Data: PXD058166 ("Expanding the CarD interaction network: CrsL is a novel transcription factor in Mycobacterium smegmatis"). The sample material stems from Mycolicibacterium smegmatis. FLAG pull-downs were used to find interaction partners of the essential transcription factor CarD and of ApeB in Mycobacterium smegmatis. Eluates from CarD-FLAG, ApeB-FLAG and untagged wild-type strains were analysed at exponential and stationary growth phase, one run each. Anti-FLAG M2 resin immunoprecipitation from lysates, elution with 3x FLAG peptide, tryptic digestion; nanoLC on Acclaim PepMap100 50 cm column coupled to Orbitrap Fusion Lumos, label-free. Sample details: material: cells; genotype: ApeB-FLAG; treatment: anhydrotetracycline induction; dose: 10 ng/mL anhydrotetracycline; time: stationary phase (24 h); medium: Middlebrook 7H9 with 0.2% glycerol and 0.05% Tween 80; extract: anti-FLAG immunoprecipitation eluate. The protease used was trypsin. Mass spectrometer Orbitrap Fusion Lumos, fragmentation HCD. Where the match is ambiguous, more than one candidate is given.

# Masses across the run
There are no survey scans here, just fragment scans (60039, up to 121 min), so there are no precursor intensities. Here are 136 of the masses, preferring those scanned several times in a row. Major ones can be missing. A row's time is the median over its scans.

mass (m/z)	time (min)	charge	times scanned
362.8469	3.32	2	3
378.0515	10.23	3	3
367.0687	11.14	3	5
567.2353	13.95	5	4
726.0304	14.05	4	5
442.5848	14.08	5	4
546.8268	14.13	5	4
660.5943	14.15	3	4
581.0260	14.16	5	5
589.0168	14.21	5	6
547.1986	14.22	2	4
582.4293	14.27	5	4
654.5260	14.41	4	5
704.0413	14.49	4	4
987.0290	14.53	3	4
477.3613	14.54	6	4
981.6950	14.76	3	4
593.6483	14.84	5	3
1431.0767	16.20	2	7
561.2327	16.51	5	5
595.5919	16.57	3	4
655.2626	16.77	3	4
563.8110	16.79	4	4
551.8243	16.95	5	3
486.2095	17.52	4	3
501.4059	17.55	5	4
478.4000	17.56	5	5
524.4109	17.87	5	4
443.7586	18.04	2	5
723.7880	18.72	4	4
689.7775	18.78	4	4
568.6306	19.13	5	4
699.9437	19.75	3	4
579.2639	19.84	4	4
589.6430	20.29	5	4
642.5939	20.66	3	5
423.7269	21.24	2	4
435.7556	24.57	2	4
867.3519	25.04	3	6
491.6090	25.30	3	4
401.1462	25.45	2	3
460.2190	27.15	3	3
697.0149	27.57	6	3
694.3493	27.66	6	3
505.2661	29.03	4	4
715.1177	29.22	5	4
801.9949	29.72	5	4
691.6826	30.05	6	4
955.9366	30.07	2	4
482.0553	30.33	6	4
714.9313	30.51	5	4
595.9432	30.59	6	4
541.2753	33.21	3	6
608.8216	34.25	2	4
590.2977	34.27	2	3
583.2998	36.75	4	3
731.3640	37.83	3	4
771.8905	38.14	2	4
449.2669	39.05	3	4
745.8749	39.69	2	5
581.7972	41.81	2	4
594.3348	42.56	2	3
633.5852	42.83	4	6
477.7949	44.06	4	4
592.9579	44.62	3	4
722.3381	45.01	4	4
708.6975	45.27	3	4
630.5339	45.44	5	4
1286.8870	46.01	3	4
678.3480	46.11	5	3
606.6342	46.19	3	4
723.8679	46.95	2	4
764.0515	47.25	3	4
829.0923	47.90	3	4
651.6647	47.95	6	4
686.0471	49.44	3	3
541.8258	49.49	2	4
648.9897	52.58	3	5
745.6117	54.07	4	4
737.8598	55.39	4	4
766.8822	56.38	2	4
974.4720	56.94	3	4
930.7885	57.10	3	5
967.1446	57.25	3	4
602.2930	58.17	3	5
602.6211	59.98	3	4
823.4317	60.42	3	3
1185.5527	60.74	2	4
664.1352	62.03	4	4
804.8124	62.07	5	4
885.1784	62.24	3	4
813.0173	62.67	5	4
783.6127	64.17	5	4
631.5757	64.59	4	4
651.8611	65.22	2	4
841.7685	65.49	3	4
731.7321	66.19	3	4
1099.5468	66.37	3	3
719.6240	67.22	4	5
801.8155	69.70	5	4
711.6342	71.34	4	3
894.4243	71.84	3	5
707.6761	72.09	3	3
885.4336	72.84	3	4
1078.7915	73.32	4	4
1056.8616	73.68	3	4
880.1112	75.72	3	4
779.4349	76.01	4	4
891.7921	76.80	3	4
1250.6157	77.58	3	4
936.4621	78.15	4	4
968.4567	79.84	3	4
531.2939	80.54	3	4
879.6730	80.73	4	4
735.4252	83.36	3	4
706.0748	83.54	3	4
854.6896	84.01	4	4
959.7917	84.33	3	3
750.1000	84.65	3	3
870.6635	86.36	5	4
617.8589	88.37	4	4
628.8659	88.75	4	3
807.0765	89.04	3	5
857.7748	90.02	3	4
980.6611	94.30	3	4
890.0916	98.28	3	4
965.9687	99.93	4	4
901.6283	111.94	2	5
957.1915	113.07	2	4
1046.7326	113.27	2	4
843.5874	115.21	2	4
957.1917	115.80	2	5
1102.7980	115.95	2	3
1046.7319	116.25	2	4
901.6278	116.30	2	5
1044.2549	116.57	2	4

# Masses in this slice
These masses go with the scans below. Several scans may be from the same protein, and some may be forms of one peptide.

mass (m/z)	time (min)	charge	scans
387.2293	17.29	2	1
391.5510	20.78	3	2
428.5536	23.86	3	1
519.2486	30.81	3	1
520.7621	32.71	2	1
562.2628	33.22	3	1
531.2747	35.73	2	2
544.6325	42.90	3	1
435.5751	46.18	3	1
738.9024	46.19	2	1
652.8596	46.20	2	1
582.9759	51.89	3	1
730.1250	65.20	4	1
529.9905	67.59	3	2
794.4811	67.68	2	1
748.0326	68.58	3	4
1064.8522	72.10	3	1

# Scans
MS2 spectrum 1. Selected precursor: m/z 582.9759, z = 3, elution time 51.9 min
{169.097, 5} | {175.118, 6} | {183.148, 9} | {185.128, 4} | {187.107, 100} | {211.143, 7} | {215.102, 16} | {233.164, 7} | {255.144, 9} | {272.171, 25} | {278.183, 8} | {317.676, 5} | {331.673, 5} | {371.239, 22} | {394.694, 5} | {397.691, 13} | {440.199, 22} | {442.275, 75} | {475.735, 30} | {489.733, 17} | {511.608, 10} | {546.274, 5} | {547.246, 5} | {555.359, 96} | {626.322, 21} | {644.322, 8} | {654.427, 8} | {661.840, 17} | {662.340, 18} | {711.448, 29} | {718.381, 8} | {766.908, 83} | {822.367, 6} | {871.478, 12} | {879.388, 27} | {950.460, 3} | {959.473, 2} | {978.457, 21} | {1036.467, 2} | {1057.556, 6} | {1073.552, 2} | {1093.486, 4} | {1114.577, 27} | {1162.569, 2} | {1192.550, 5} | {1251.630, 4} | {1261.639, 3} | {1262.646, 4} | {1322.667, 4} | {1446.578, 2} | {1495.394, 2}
Possible sequences:
* DVPIAHGWC[+57.0215]GVLAVPR, 99%
From: FAD dependent oxidoreductase (MSMEI_6299, I7FN36)
Annotated peaks: 175.118 -> y1, 183.148 -> PI-CO internal, 185.128 -> IA internal, 187.107 -> a2, 211.143 -> PI internal, 215.102 -> b2, 255.144 -> y2-NH3, 272.171 -> y2, 278.183 -> y5^2, 371.239 -> y3, 442.275 -> y4, 511.608 -> y14^3, 547.246 -> b10^2, 555.359 -> y5, 626.322 -> y11^2, 644.322 -> b12-H2O^2, 654.427 -> y6, 661.840 -> y12^2, 662.340 -> PIAHGW internal, 711.448 -> y7, 718.381 -> y13^2, 766.908 -> y14^2, 871.478 -> y8, 1036.467 -> b9, 1057.556 -> y9, 1093.486 -> b10, 1114.577 -> y10, 1192.550 -> b11, 1251.630 -> y11, 1322.667 -> y12

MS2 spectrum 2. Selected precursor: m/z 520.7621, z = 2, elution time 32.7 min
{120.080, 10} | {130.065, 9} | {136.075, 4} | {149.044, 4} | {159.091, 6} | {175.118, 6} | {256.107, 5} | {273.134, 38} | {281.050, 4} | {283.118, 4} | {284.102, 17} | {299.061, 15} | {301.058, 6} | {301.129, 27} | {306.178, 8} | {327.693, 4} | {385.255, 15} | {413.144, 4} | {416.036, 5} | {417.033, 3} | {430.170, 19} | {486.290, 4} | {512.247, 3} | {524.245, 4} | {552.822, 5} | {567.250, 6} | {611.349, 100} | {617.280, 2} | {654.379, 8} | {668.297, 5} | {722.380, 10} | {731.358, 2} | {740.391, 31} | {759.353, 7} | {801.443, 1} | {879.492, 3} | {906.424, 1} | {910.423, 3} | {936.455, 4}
Possible sequences:
* NWEPEPLR, 95%
From: FAD dependent oxidoreductase (MSMEI_6299, I7FN36)
Annotated peaks: 159.091 -> imm(W), 175.118 -> y1, 273.134 -> a2, 283.118 -> b2-H2O, 284.102 -> b2-NH3, 301.129 -> b2, 306.178 -> y5^2, 385.255 -> y3, 413.144 -> b3-NH3, 430.170 -> b3, 512.247 -> p-NH3^2, 611.349 -> y5, 722.380 -> y6-H2O, 740.391 -> y6
Probably mixed in: C[+57.0215]RVNSAAFPAPIEK (3+, m/z 520.60): 486.290 -> y4, 617.280 -> b5, 654.379 -> y6, 759.353 -> b7, 801.443 -> y7, 906.424 -> b8

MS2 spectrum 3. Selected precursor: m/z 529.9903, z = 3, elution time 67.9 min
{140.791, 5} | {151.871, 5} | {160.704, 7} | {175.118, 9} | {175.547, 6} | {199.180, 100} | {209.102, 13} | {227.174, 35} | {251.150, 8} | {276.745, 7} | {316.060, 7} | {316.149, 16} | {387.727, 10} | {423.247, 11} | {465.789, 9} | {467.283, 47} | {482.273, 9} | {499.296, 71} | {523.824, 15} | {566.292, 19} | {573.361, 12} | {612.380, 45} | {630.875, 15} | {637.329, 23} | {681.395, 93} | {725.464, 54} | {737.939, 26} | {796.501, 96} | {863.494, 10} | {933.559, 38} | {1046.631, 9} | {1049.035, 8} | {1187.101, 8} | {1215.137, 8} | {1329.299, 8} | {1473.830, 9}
Possible sequences:
* LLTDVLHAILPQVR, 99%
From: FAD dependent oxidoreductase (MSMEI_6299, I7FN36)
Annotated peaks: 175.118 -> y1, 199.180 -> a2, 209.102 -> HA internal, 227.174 -> b2, 251.150 -> LH internal, 316.149 -> TDV internal, 387.727 -> b7-H2O^2, 423.247 -> b8-H2O^2, 467.283 -> y8^2, 482.273 -> y4-NH3, 499.296 -> y4, 523.824 -> y9^2, 573.361 -> y10^2, 612.380 -> y5, 630.875 -> y11^2, 681.395 -> y12^2, 725.464 -> y6, 737.939 -> y13^2, 796.501 -> y7, 863.494 -> b8, 933.559 -> y8

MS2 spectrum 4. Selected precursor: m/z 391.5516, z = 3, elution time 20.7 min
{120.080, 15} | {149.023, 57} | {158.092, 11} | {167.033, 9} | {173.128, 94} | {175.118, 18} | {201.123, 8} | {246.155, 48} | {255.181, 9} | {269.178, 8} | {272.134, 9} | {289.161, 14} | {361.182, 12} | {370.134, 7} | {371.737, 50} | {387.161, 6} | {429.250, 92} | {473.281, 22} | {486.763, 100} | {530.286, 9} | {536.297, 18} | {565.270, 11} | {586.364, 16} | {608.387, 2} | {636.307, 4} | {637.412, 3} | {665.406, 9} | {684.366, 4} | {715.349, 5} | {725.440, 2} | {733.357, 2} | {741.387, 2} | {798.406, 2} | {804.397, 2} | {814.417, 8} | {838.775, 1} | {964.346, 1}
Possible sequences:
* TVDDRIAIGGR, 99%
From: FAD dependent oxidoreductase (MSMEI_6299, I7FN36)
Annotated peaks: 158.092 -> y1-NH3, 173.128 -> a2, 175.118 -> y1, 201.123 -> b2, 272.134 -> y3-NH3, 289.161 -> y3, 371.737 -> y7^2, 387.161 -> DDR internal, 429.250 -> y8^2, 473.281 -> y5, 486.763 -> y9^2, 536.297 -> y10^2, 586.364 -> y6, 725.440 -> y7-NH3

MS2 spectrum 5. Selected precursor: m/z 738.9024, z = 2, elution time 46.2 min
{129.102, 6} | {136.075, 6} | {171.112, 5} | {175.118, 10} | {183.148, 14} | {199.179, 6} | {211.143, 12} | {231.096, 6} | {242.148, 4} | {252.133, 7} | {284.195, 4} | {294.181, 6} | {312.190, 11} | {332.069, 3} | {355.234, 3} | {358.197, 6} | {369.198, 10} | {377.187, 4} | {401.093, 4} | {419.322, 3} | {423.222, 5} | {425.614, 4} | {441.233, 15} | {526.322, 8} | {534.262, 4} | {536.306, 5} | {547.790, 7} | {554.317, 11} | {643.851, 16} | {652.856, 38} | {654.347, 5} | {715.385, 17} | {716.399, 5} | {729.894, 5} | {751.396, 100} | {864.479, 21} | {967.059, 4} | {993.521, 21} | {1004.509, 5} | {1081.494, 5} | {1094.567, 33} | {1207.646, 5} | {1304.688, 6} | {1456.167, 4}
Possible sequences:
* ATPLTELPWVGHR, 99%
From: FAD dependent oxidoreductase (MSMEI_6299, I7FN36)
Annotated peaks: 175.118 -> y1, 183.148 -> PL-CO internal, 211.143 -> PL internal, 231.096 -> TE internal, 242.148 -> a3, 252.133 -> b3-H2O, 294.181 -> TPL-H2O internal, 312.190 -> TPL internal, 369.198 -> y3, 441.233 -> PLTE internal, 547.790 -> y9^2, 554.317 -> PLTEL internal, 643.851 -> y11-H2O^2, 652.856 -> y11^2, 654.347 -> y5, 729.894 -> p-H2O^2, 751.396 -> y6, 864.479 -> y7, 993.521 -> y8, 1094.567 -> y9, 1207.646 -> y10

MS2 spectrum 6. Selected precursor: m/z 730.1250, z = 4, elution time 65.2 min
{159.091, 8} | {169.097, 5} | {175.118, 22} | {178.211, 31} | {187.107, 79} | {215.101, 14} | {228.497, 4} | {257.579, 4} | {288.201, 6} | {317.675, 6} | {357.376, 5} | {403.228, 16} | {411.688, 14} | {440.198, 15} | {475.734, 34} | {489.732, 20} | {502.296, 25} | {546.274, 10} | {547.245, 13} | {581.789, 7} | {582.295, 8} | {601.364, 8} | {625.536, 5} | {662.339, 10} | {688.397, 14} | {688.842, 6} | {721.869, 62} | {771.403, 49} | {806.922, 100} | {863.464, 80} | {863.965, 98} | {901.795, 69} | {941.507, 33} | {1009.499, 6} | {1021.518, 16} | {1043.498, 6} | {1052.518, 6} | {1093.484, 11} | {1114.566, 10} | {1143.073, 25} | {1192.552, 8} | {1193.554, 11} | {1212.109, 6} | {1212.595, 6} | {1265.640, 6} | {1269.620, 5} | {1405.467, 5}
Relative to scan 1, this peptide measures about 1170.57 Da heavier. Recurring here: scan 1's b2, b10, b10^2, b11 and y1. Moved by the same mass, divided by the ion's charge: scan 1's y5^2 to 863.464 (y15^2 here), y14^3 to 901.795 (y24^3 here).
Possible sequences:
* DVPIAHGWC[+57.0215]GVLAVPRDWEASVVLDR, 99%
From: FAD dependent oxidoreductase (MSMEI_6299, I7FN36)
Annotated peaks: 159.091 -> imm(W), 175.118 -> y1, 187.107 -> a2, 215.101 -> b2, 403.228 -> y3, 502.296 -> y4, 547.245 -> b10^2, 601.364 -> y5, 662.339 -> PIAHGW internal, 688.397 -> y6, 688.842 -> b13^2, 721.869 -> y12^2, 771.403 -> y13^2, 806.922 -> y14^2, 863.464 -> y15^2, 863.965 -> y15^2+i, 901.795 -> y24^3, 941.507 -> y17^2, 1021.518 -> y18^2, 1093.484 -> b10, 1114.566 -> y19^2, 1143.073 -> y20^2, 1192.552 -> b11, 1193.554 -> b11+i

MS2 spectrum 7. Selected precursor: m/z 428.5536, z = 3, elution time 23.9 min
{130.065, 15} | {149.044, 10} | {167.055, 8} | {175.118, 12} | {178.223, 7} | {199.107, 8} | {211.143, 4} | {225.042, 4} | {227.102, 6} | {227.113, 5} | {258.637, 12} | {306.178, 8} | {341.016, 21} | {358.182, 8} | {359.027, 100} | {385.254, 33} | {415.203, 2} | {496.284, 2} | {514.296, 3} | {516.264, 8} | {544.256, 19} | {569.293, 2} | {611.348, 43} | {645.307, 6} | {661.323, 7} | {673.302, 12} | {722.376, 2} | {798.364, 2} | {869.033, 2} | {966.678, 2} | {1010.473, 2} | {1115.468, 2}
Compared with scan 2, the neutral mass is about 243.13 Da heavier. Shared peaks include that scan's y1, y3, y5 and y5^2. Shifted by that mass: scan 2's b2 to 544.256 (b4 here), b3 to 673.302 (b5 here).
Possible sequences:
* SRNWEPEPLR, 99%
From: FAD dependent oxidoreductase (MSMEI_6299, I7FN36)
Annotated peaks: 175.118 -> y1, 227.113 -> b2-NH3, 306.178 -> y5^2, 358.182 -> b3, 385.254 -> y3, 496.284 -> y4-H2O, 514.296 -> y4, 516.264 -> a4, 544.256 -> b4, 611.348 -> y5, 645.307 -> a5, 673.302 -> b5, 722.376 -> y6-H2O

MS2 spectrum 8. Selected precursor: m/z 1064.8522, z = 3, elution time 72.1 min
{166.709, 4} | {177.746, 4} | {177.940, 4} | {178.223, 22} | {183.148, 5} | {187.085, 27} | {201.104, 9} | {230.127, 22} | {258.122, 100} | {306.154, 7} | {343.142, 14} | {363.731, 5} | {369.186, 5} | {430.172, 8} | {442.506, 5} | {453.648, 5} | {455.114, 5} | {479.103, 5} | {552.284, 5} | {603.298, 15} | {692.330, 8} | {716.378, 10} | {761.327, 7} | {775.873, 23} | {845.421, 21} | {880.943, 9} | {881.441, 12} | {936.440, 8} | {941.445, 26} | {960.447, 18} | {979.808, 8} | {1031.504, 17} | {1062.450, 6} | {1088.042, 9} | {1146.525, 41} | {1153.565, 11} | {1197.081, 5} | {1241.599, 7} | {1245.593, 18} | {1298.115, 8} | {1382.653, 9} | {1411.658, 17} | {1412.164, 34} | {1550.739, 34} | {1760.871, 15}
Possible sequences:
* AWLPMNSSMIATEPIPAHVWDEIGWQGR, 99%
From: FAD dependent oxidoreductase (MSMEI_6299, I7FN36)
Annotated peaks: 230.127 -> a2, 258.122 -> b2, 306.154 -> PAH internal, 343.142 -> PMN internal, 430.172 -> PMNS internal, 603.298 -> y5, 716.378 -> y6, 775.873 -> y13^2, 845.421 -> y7, 880.943 -> y15^2, 881.441 -> y15^2+i, 941.445 -> y25^3, 960.447 -> y8, 1031.504 -> y18^2, 1088.042 -> y19^2, 1146.525 -> y9, 1153.565 -> y20^2, 1197.081 -> y21^2, 1245.593 -> y10, 1382.653 -> y11, 1411.658 -> y25^2, 1412.164 -> y25^2+i, 1550.739 -> y13, 1760.871 -> y15

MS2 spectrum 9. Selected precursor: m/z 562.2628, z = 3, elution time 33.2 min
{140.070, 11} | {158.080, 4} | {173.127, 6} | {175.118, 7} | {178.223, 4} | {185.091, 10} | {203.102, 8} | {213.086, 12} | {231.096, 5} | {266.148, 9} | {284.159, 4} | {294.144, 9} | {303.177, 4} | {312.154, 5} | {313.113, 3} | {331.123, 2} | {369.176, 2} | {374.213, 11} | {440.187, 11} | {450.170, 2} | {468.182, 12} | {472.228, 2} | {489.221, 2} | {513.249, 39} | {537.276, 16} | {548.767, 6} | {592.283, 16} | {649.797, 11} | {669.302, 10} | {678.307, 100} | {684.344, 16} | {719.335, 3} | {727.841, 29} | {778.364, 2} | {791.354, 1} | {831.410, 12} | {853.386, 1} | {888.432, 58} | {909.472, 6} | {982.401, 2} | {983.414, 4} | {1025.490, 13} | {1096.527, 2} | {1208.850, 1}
Possible sequences:
* ETVGDSAHGFFYAQR, 99%
From: FAD dependent oxidoreductase (MSMEI_6299, I7FN36)
Annotated peaks: 175.118 -> y1, 203.102 -> a2, 213.086 -> b2-H2O, 231.096 -> b2, 303.177 -> y2, 312.154 -> b3-H2O, 331.123 -> GDSA internal, 369.176 -> b4-H2O, 374.213 -> y3, 489.221 -> HGFF internal, 513.249 -> y8^2, 537.276 -> y4, 548.767 -> y9^2, 592.283 -> y10^2, 649.797 -> y11^2, 669.302 -> y12-H2O^2, 678.307 -> y12^2, 684.344 -> y5, 719.335 -> y13-NH3^2, 727.841 -> y13^2, 778.364 -> y14^2, 831.410 -> y6, 888.432 -> y7, 983.414 -> b10-H2O, 1025.490 -> y8, 1096.527 -> y9

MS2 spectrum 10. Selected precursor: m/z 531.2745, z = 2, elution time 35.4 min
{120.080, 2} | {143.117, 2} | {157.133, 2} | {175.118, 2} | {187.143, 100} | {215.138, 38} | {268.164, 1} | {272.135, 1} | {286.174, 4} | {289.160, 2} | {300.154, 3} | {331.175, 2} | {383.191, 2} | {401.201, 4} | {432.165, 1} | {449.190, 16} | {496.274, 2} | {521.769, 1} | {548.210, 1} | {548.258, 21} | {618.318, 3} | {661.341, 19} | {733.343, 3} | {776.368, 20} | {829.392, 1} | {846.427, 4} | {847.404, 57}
Possible sequences:
* TLADLVC[+57.0215]NR, 99%
From: FAD dependent oxidoreductase (MSMEI_6299, I7FN36)
Annotated peaks: 175.118 -> y1, 187.143 -> a2, 215.138 -> b2, 268.164 -> b3-H2O, 272.135 -> y2-NH3, 286.174 -> b3, 289.160 -> y2, 300.154 -> LAD internal, 331.175 -> y5^2, 383.191 -> b4-H2O, 401.201 -> b4, 432.165 -> y3-NH3, 449.190 -> y3, 496.274 -> b5-H2O, 548.258 -> y4, 661.341 -> y5, 776.368 -> y6, 829.392 -> y7-H2O, 847.404 -> y7

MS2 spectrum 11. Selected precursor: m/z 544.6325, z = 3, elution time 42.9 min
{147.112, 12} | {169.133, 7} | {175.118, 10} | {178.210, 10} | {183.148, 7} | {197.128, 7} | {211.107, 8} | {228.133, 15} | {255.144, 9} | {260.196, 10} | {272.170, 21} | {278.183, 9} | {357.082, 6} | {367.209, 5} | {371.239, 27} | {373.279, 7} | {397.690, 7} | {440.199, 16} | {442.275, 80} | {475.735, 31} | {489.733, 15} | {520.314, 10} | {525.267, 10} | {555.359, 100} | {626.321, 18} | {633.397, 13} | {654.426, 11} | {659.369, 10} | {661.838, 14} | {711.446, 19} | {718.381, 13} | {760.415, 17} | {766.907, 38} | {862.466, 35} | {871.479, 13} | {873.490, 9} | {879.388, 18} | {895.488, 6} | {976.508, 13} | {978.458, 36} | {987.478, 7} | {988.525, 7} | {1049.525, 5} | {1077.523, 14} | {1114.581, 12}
Against scan 1, the neutral mass is about 115.03 Da lighter. The peaks in common include scan 1's y6, y7, y8, y10, y11^2, y12^2, y13^2 and y14^2. Shifted by that mass, divided by the ion's charge: scan 1's b10 to 978.458 (b9 here), b10^2 to 489.733 (b9^2 here), b11 to 1077.523 (b10 here).
Possible sequences:
* VPIAHGWC[+57.0215]GVLAVPR, 99%
From: FAD dependent oxidoreductase (MSMEI_6299, I7FN36)
Annotated peaks: 169.133 -> a2, 175.118 -> y1, 197.128 -> b2, 255.144 -> y2-NH3, 272.170 -> y2, 278.183 -> y5^2, 371.239 -> y3, 442.275 -> y4, 489.733 -> b9^2, 555.359 -> y5, 626.321 -> y11^2, 654.426 -> y6, 661.838 -> y12^2, 711.446 -> y7, 718.381 -> y13^2, 766.907 -> y14^2, 871.479 -> y8, 978.458 -> b9, 1049.525 -> a10, 1077.523 -> b10, 1114.581 -> y10

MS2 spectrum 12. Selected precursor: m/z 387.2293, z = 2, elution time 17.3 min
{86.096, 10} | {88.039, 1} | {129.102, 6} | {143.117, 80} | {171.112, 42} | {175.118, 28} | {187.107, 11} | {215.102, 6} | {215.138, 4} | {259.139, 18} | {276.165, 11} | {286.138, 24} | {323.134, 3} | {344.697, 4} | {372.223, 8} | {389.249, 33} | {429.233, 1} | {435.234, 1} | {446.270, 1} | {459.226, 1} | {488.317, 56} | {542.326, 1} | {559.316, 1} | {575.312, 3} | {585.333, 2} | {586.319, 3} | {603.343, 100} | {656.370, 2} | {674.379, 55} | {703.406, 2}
Possible sequences:
* VADVITR, 99%
From: FAD dependent oxidoreductase (MSMEI_6299, I7FN36)
Annotated peaks: 86.096 -> imm(L/I), 88.039 -> imm(D), 143.117 -> a2, 171.112 -> b2, 175.118 -> y1, 187.107 -> DV-CO internal, 215.102 -> DV internal, 215.138 -> IT internal, 259.139 -> y2-NH3, 276.165 -> y2, 286.138 -> b3, 372.223 -> y3-NH3, 389.249 -> y3, 429.233 -> DVIT internal, 488.317 -> y4, 585.333 -> y5-H2O, 586.319 -> y5-NH3, 603.343 -> y5, 656.370 -> y6-H2O, 674.379 -> y6

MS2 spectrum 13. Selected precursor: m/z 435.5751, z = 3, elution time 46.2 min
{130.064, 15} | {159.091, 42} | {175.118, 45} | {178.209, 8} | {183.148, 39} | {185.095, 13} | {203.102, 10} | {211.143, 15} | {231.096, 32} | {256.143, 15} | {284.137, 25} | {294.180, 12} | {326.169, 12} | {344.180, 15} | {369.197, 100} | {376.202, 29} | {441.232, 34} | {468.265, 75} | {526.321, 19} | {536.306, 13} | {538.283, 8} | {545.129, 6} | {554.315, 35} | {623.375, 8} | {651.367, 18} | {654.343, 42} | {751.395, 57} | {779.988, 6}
Relative to scan 5, this peptide measures about 172.09 Da lighter. Shared peaks include scan 5's y1, y3, y5 and y6.
Possible sequences:
* PLTELPWVGHR, 99%
From: FAD dependent oxidoreductase (MSMEI_6299, I7FN36)
Annotated peaks: 159.091 -> imm(W), 175.118 -> y1, 183.148 -> a2, 203.102 -> TE-CO internal, 211.143 -> b2, 231.096 -> TE internal, 256.143 -> PW-CO internal, 284.137 -> PW internal, 294.180 -> b3-H2O, 326.169 -> LTE-H2O internal, 344.180 -> LTE internal, 369.197 -> y3, 376.202 -> y6^2, 441.232 -> b4, 468.265 -> y4, 526.321 -> a5, 536.306 -> b5-H2O, 554.315 -> b5, 623.375 -> a6, 651.367 -> b6, 654.343 -> y5, 751.395 -> y6

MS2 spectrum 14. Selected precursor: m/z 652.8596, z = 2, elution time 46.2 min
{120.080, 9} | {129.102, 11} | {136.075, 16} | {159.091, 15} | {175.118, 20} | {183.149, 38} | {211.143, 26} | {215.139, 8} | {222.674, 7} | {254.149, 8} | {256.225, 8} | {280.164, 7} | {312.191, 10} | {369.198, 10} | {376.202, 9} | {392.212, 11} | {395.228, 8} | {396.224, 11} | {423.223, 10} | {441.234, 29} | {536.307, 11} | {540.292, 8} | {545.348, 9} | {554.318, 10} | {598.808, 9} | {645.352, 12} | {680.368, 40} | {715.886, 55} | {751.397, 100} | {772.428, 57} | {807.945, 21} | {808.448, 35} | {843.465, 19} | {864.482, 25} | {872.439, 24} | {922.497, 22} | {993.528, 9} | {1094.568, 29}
Same neutral mass as scan 13, in a different charge state and at about the same time. The peaks in common include scan 13's b2, b4, b5, y1, y3, y6 and y6^2.
Possible sequences:
* PLTELPWVGHR, 99%
From: FAD dependent oxidoreductase (MSMEI_6299, I7FN36)
Annotated peaks: 159.091 -> imm(W), 175.118 -> y1, 183.149 -> a2, 211.143 -> b2, 215.139 -> LT internal, 312.191 -> b3, 369.198 -> y3, 376.202 -> y6^2, 423.223 -> b4-H2O, 441.234 -> b4, 536.307 -> b5-H2O, 554.318 -> b5, 751.397 -> y6, 864.482 -> y7, 993.528 -> b9, 1094.568 -> y9

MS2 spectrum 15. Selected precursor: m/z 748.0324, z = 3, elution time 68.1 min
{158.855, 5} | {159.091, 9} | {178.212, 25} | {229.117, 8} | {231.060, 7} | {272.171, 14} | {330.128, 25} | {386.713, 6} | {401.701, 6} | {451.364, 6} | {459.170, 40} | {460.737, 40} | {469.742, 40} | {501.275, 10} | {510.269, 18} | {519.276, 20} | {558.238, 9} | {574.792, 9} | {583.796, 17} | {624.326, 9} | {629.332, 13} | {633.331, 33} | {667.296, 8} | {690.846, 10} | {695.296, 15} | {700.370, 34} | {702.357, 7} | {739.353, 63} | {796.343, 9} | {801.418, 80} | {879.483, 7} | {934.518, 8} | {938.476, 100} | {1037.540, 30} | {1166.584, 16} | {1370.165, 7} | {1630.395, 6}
Possible sequences: none found

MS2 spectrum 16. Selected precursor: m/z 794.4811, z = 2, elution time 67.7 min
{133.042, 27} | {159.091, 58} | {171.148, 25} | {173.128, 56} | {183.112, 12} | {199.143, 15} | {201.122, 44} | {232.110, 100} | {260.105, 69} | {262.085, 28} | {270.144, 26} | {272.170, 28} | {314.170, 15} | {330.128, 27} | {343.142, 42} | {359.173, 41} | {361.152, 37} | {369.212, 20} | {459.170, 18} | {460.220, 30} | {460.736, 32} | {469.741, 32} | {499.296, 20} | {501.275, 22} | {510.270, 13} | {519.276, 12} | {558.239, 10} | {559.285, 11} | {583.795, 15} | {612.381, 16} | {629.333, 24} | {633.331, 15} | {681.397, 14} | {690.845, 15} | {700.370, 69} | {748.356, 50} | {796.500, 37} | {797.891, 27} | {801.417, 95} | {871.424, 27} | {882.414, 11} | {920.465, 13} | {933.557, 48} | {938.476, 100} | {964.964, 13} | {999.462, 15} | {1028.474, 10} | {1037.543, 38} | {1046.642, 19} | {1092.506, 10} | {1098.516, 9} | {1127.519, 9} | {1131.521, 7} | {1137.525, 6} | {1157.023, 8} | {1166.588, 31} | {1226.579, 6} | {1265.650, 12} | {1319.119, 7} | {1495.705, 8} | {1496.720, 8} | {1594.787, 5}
The same neutral mass as scan 3, in a different charge state and at about the same time. Recurring here: scan 3's y4, y5, y7, y8 and y12^2.
Possible sequences:
* LLTDVLHAILPQVR, 90%
From: FAD dependent oxidoreductase (MSMEI_6299, I7FN36)
Annotated peaks: 499.296 -> y4, 612.381 -> y5, 681.397 -> y12^2, 796.500 -> y7, 933.557 -> y8, 1046.642 -> y9

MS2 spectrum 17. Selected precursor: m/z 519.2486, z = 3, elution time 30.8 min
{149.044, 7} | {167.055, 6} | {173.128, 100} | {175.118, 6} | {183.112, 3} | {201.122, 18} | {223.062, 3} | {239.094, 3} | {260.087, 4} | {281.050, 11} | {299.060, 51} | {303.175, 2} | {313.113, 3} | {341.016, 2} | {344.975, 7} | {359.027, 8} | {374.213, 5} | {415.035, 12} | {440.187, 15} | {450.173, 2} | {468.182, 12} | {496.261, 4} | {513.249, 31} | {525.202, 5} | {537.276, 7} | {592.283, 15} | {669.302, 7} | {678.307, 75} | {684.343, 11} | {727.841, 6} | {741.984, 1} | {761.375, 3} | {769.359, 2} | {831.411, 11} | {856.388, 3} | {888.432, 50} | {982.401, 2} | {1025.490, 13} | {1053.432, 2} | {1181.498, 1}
Compared with scan 9, this peptide measures about 129.04 Da lighter. The peaks in common include scan 9's y5, y6, y7, y8, y8^2, y10^2, y12^2 and y13^2.
Possible sequences:
* TVGDSAHGFFYAQR, 99%
From: FAD dependent oxidoreductase (MSMEI_6299, I7FN36)
Annotated peaks: 173.128 -> a2, 175.118 -> y1, 183.112 -> b2-H2O, 201.122 -> b2, 260.087 -> GDS internal, 303.175 -> y2, 374.213 -> y3, 513.249 -> y8^2, 537.276 -> y4, 592.283 -> y10^2, 669.302 -> y12-H2O^2, 678.307 -> y12^2, 684.343 -> y5, 727.841 -> y13^2, 831.411 -> y6, 888.432 -> y7, 1025.490 -> y8

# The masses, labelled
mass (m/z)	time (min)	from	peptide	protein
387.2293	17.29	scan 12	VADVITR	FAD dependent oxidoreductase (I7FN36)
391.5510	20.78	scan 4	TVDDRIAIGGR	FAD dependent oxidoreductase (I7FN36)
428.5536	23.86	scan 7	SRNWEPEPLR	FAD dependent oxidoreductase (I7FN36)
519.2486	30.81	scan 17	TVGDSAHGFFYAQR	FAD dependent oxidoreductase (I7FN36)
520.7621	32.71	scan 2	NWEPEPLR	FAD dependent oxidoreductase (I7FN36)
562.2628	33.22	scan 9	ETVGDSAHGFFYAQR	FAD dependent oxidoreductase (I7FN36)
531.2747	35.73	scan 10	TLADLVC[+57.0215]NR	FAD dependent oxidoreductase (I7FN36)
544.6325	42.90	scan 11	VPIAHGWC[+57.0215]GVLAVPR	FAD dependent oxidoreductase (I7FN36)
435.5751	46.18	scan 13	PLTELPWVGHR	FAD dependent oxidoreductase (I7FN36)
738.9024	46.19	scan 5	ATPLTELPWVGHR	FAD dependent oxidoreductase (I7FN36)
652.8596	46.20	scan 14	PLTELPWVGHR	FAD dependent oxidoreductase (I7FN36)
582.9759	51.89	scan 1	DVPIAHGWC[+57.0215]GVLAVPR	FAD dependent oxidoreductase (I7FN36)
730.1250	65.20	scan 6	DVPIAHGWC[+57.0215]GVLAVPRDWEASVVLDR	FAD dependent oxidoreductase (I7FN36)
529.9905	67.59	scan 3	LLTDVLHAILPQVR	FAD dependent oxidoreductase (I7FN36)
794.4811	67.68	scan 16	LLTDVLHAILPQVR	FAD dependent oxidoreductase (I7FN36)
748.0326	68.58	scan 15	no label	-
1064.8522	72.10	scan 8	AWLPMNSSMIATEPIPAHVWDEIGWQGR	FAD dependent oxidoreductase (I7FN36)

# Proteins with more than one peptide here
- Scans 1, 2, 3, 4, 5, 6, 7, 8, 9, 10, 11, 12, 13, 14, 16 and 17: 14 peptides of FAD dependent oxidoreductase (MSMEI_6299, I7FN36). These scans cover residues 247-300, 323-362, 386-417 and 448-454 of its 457 residues.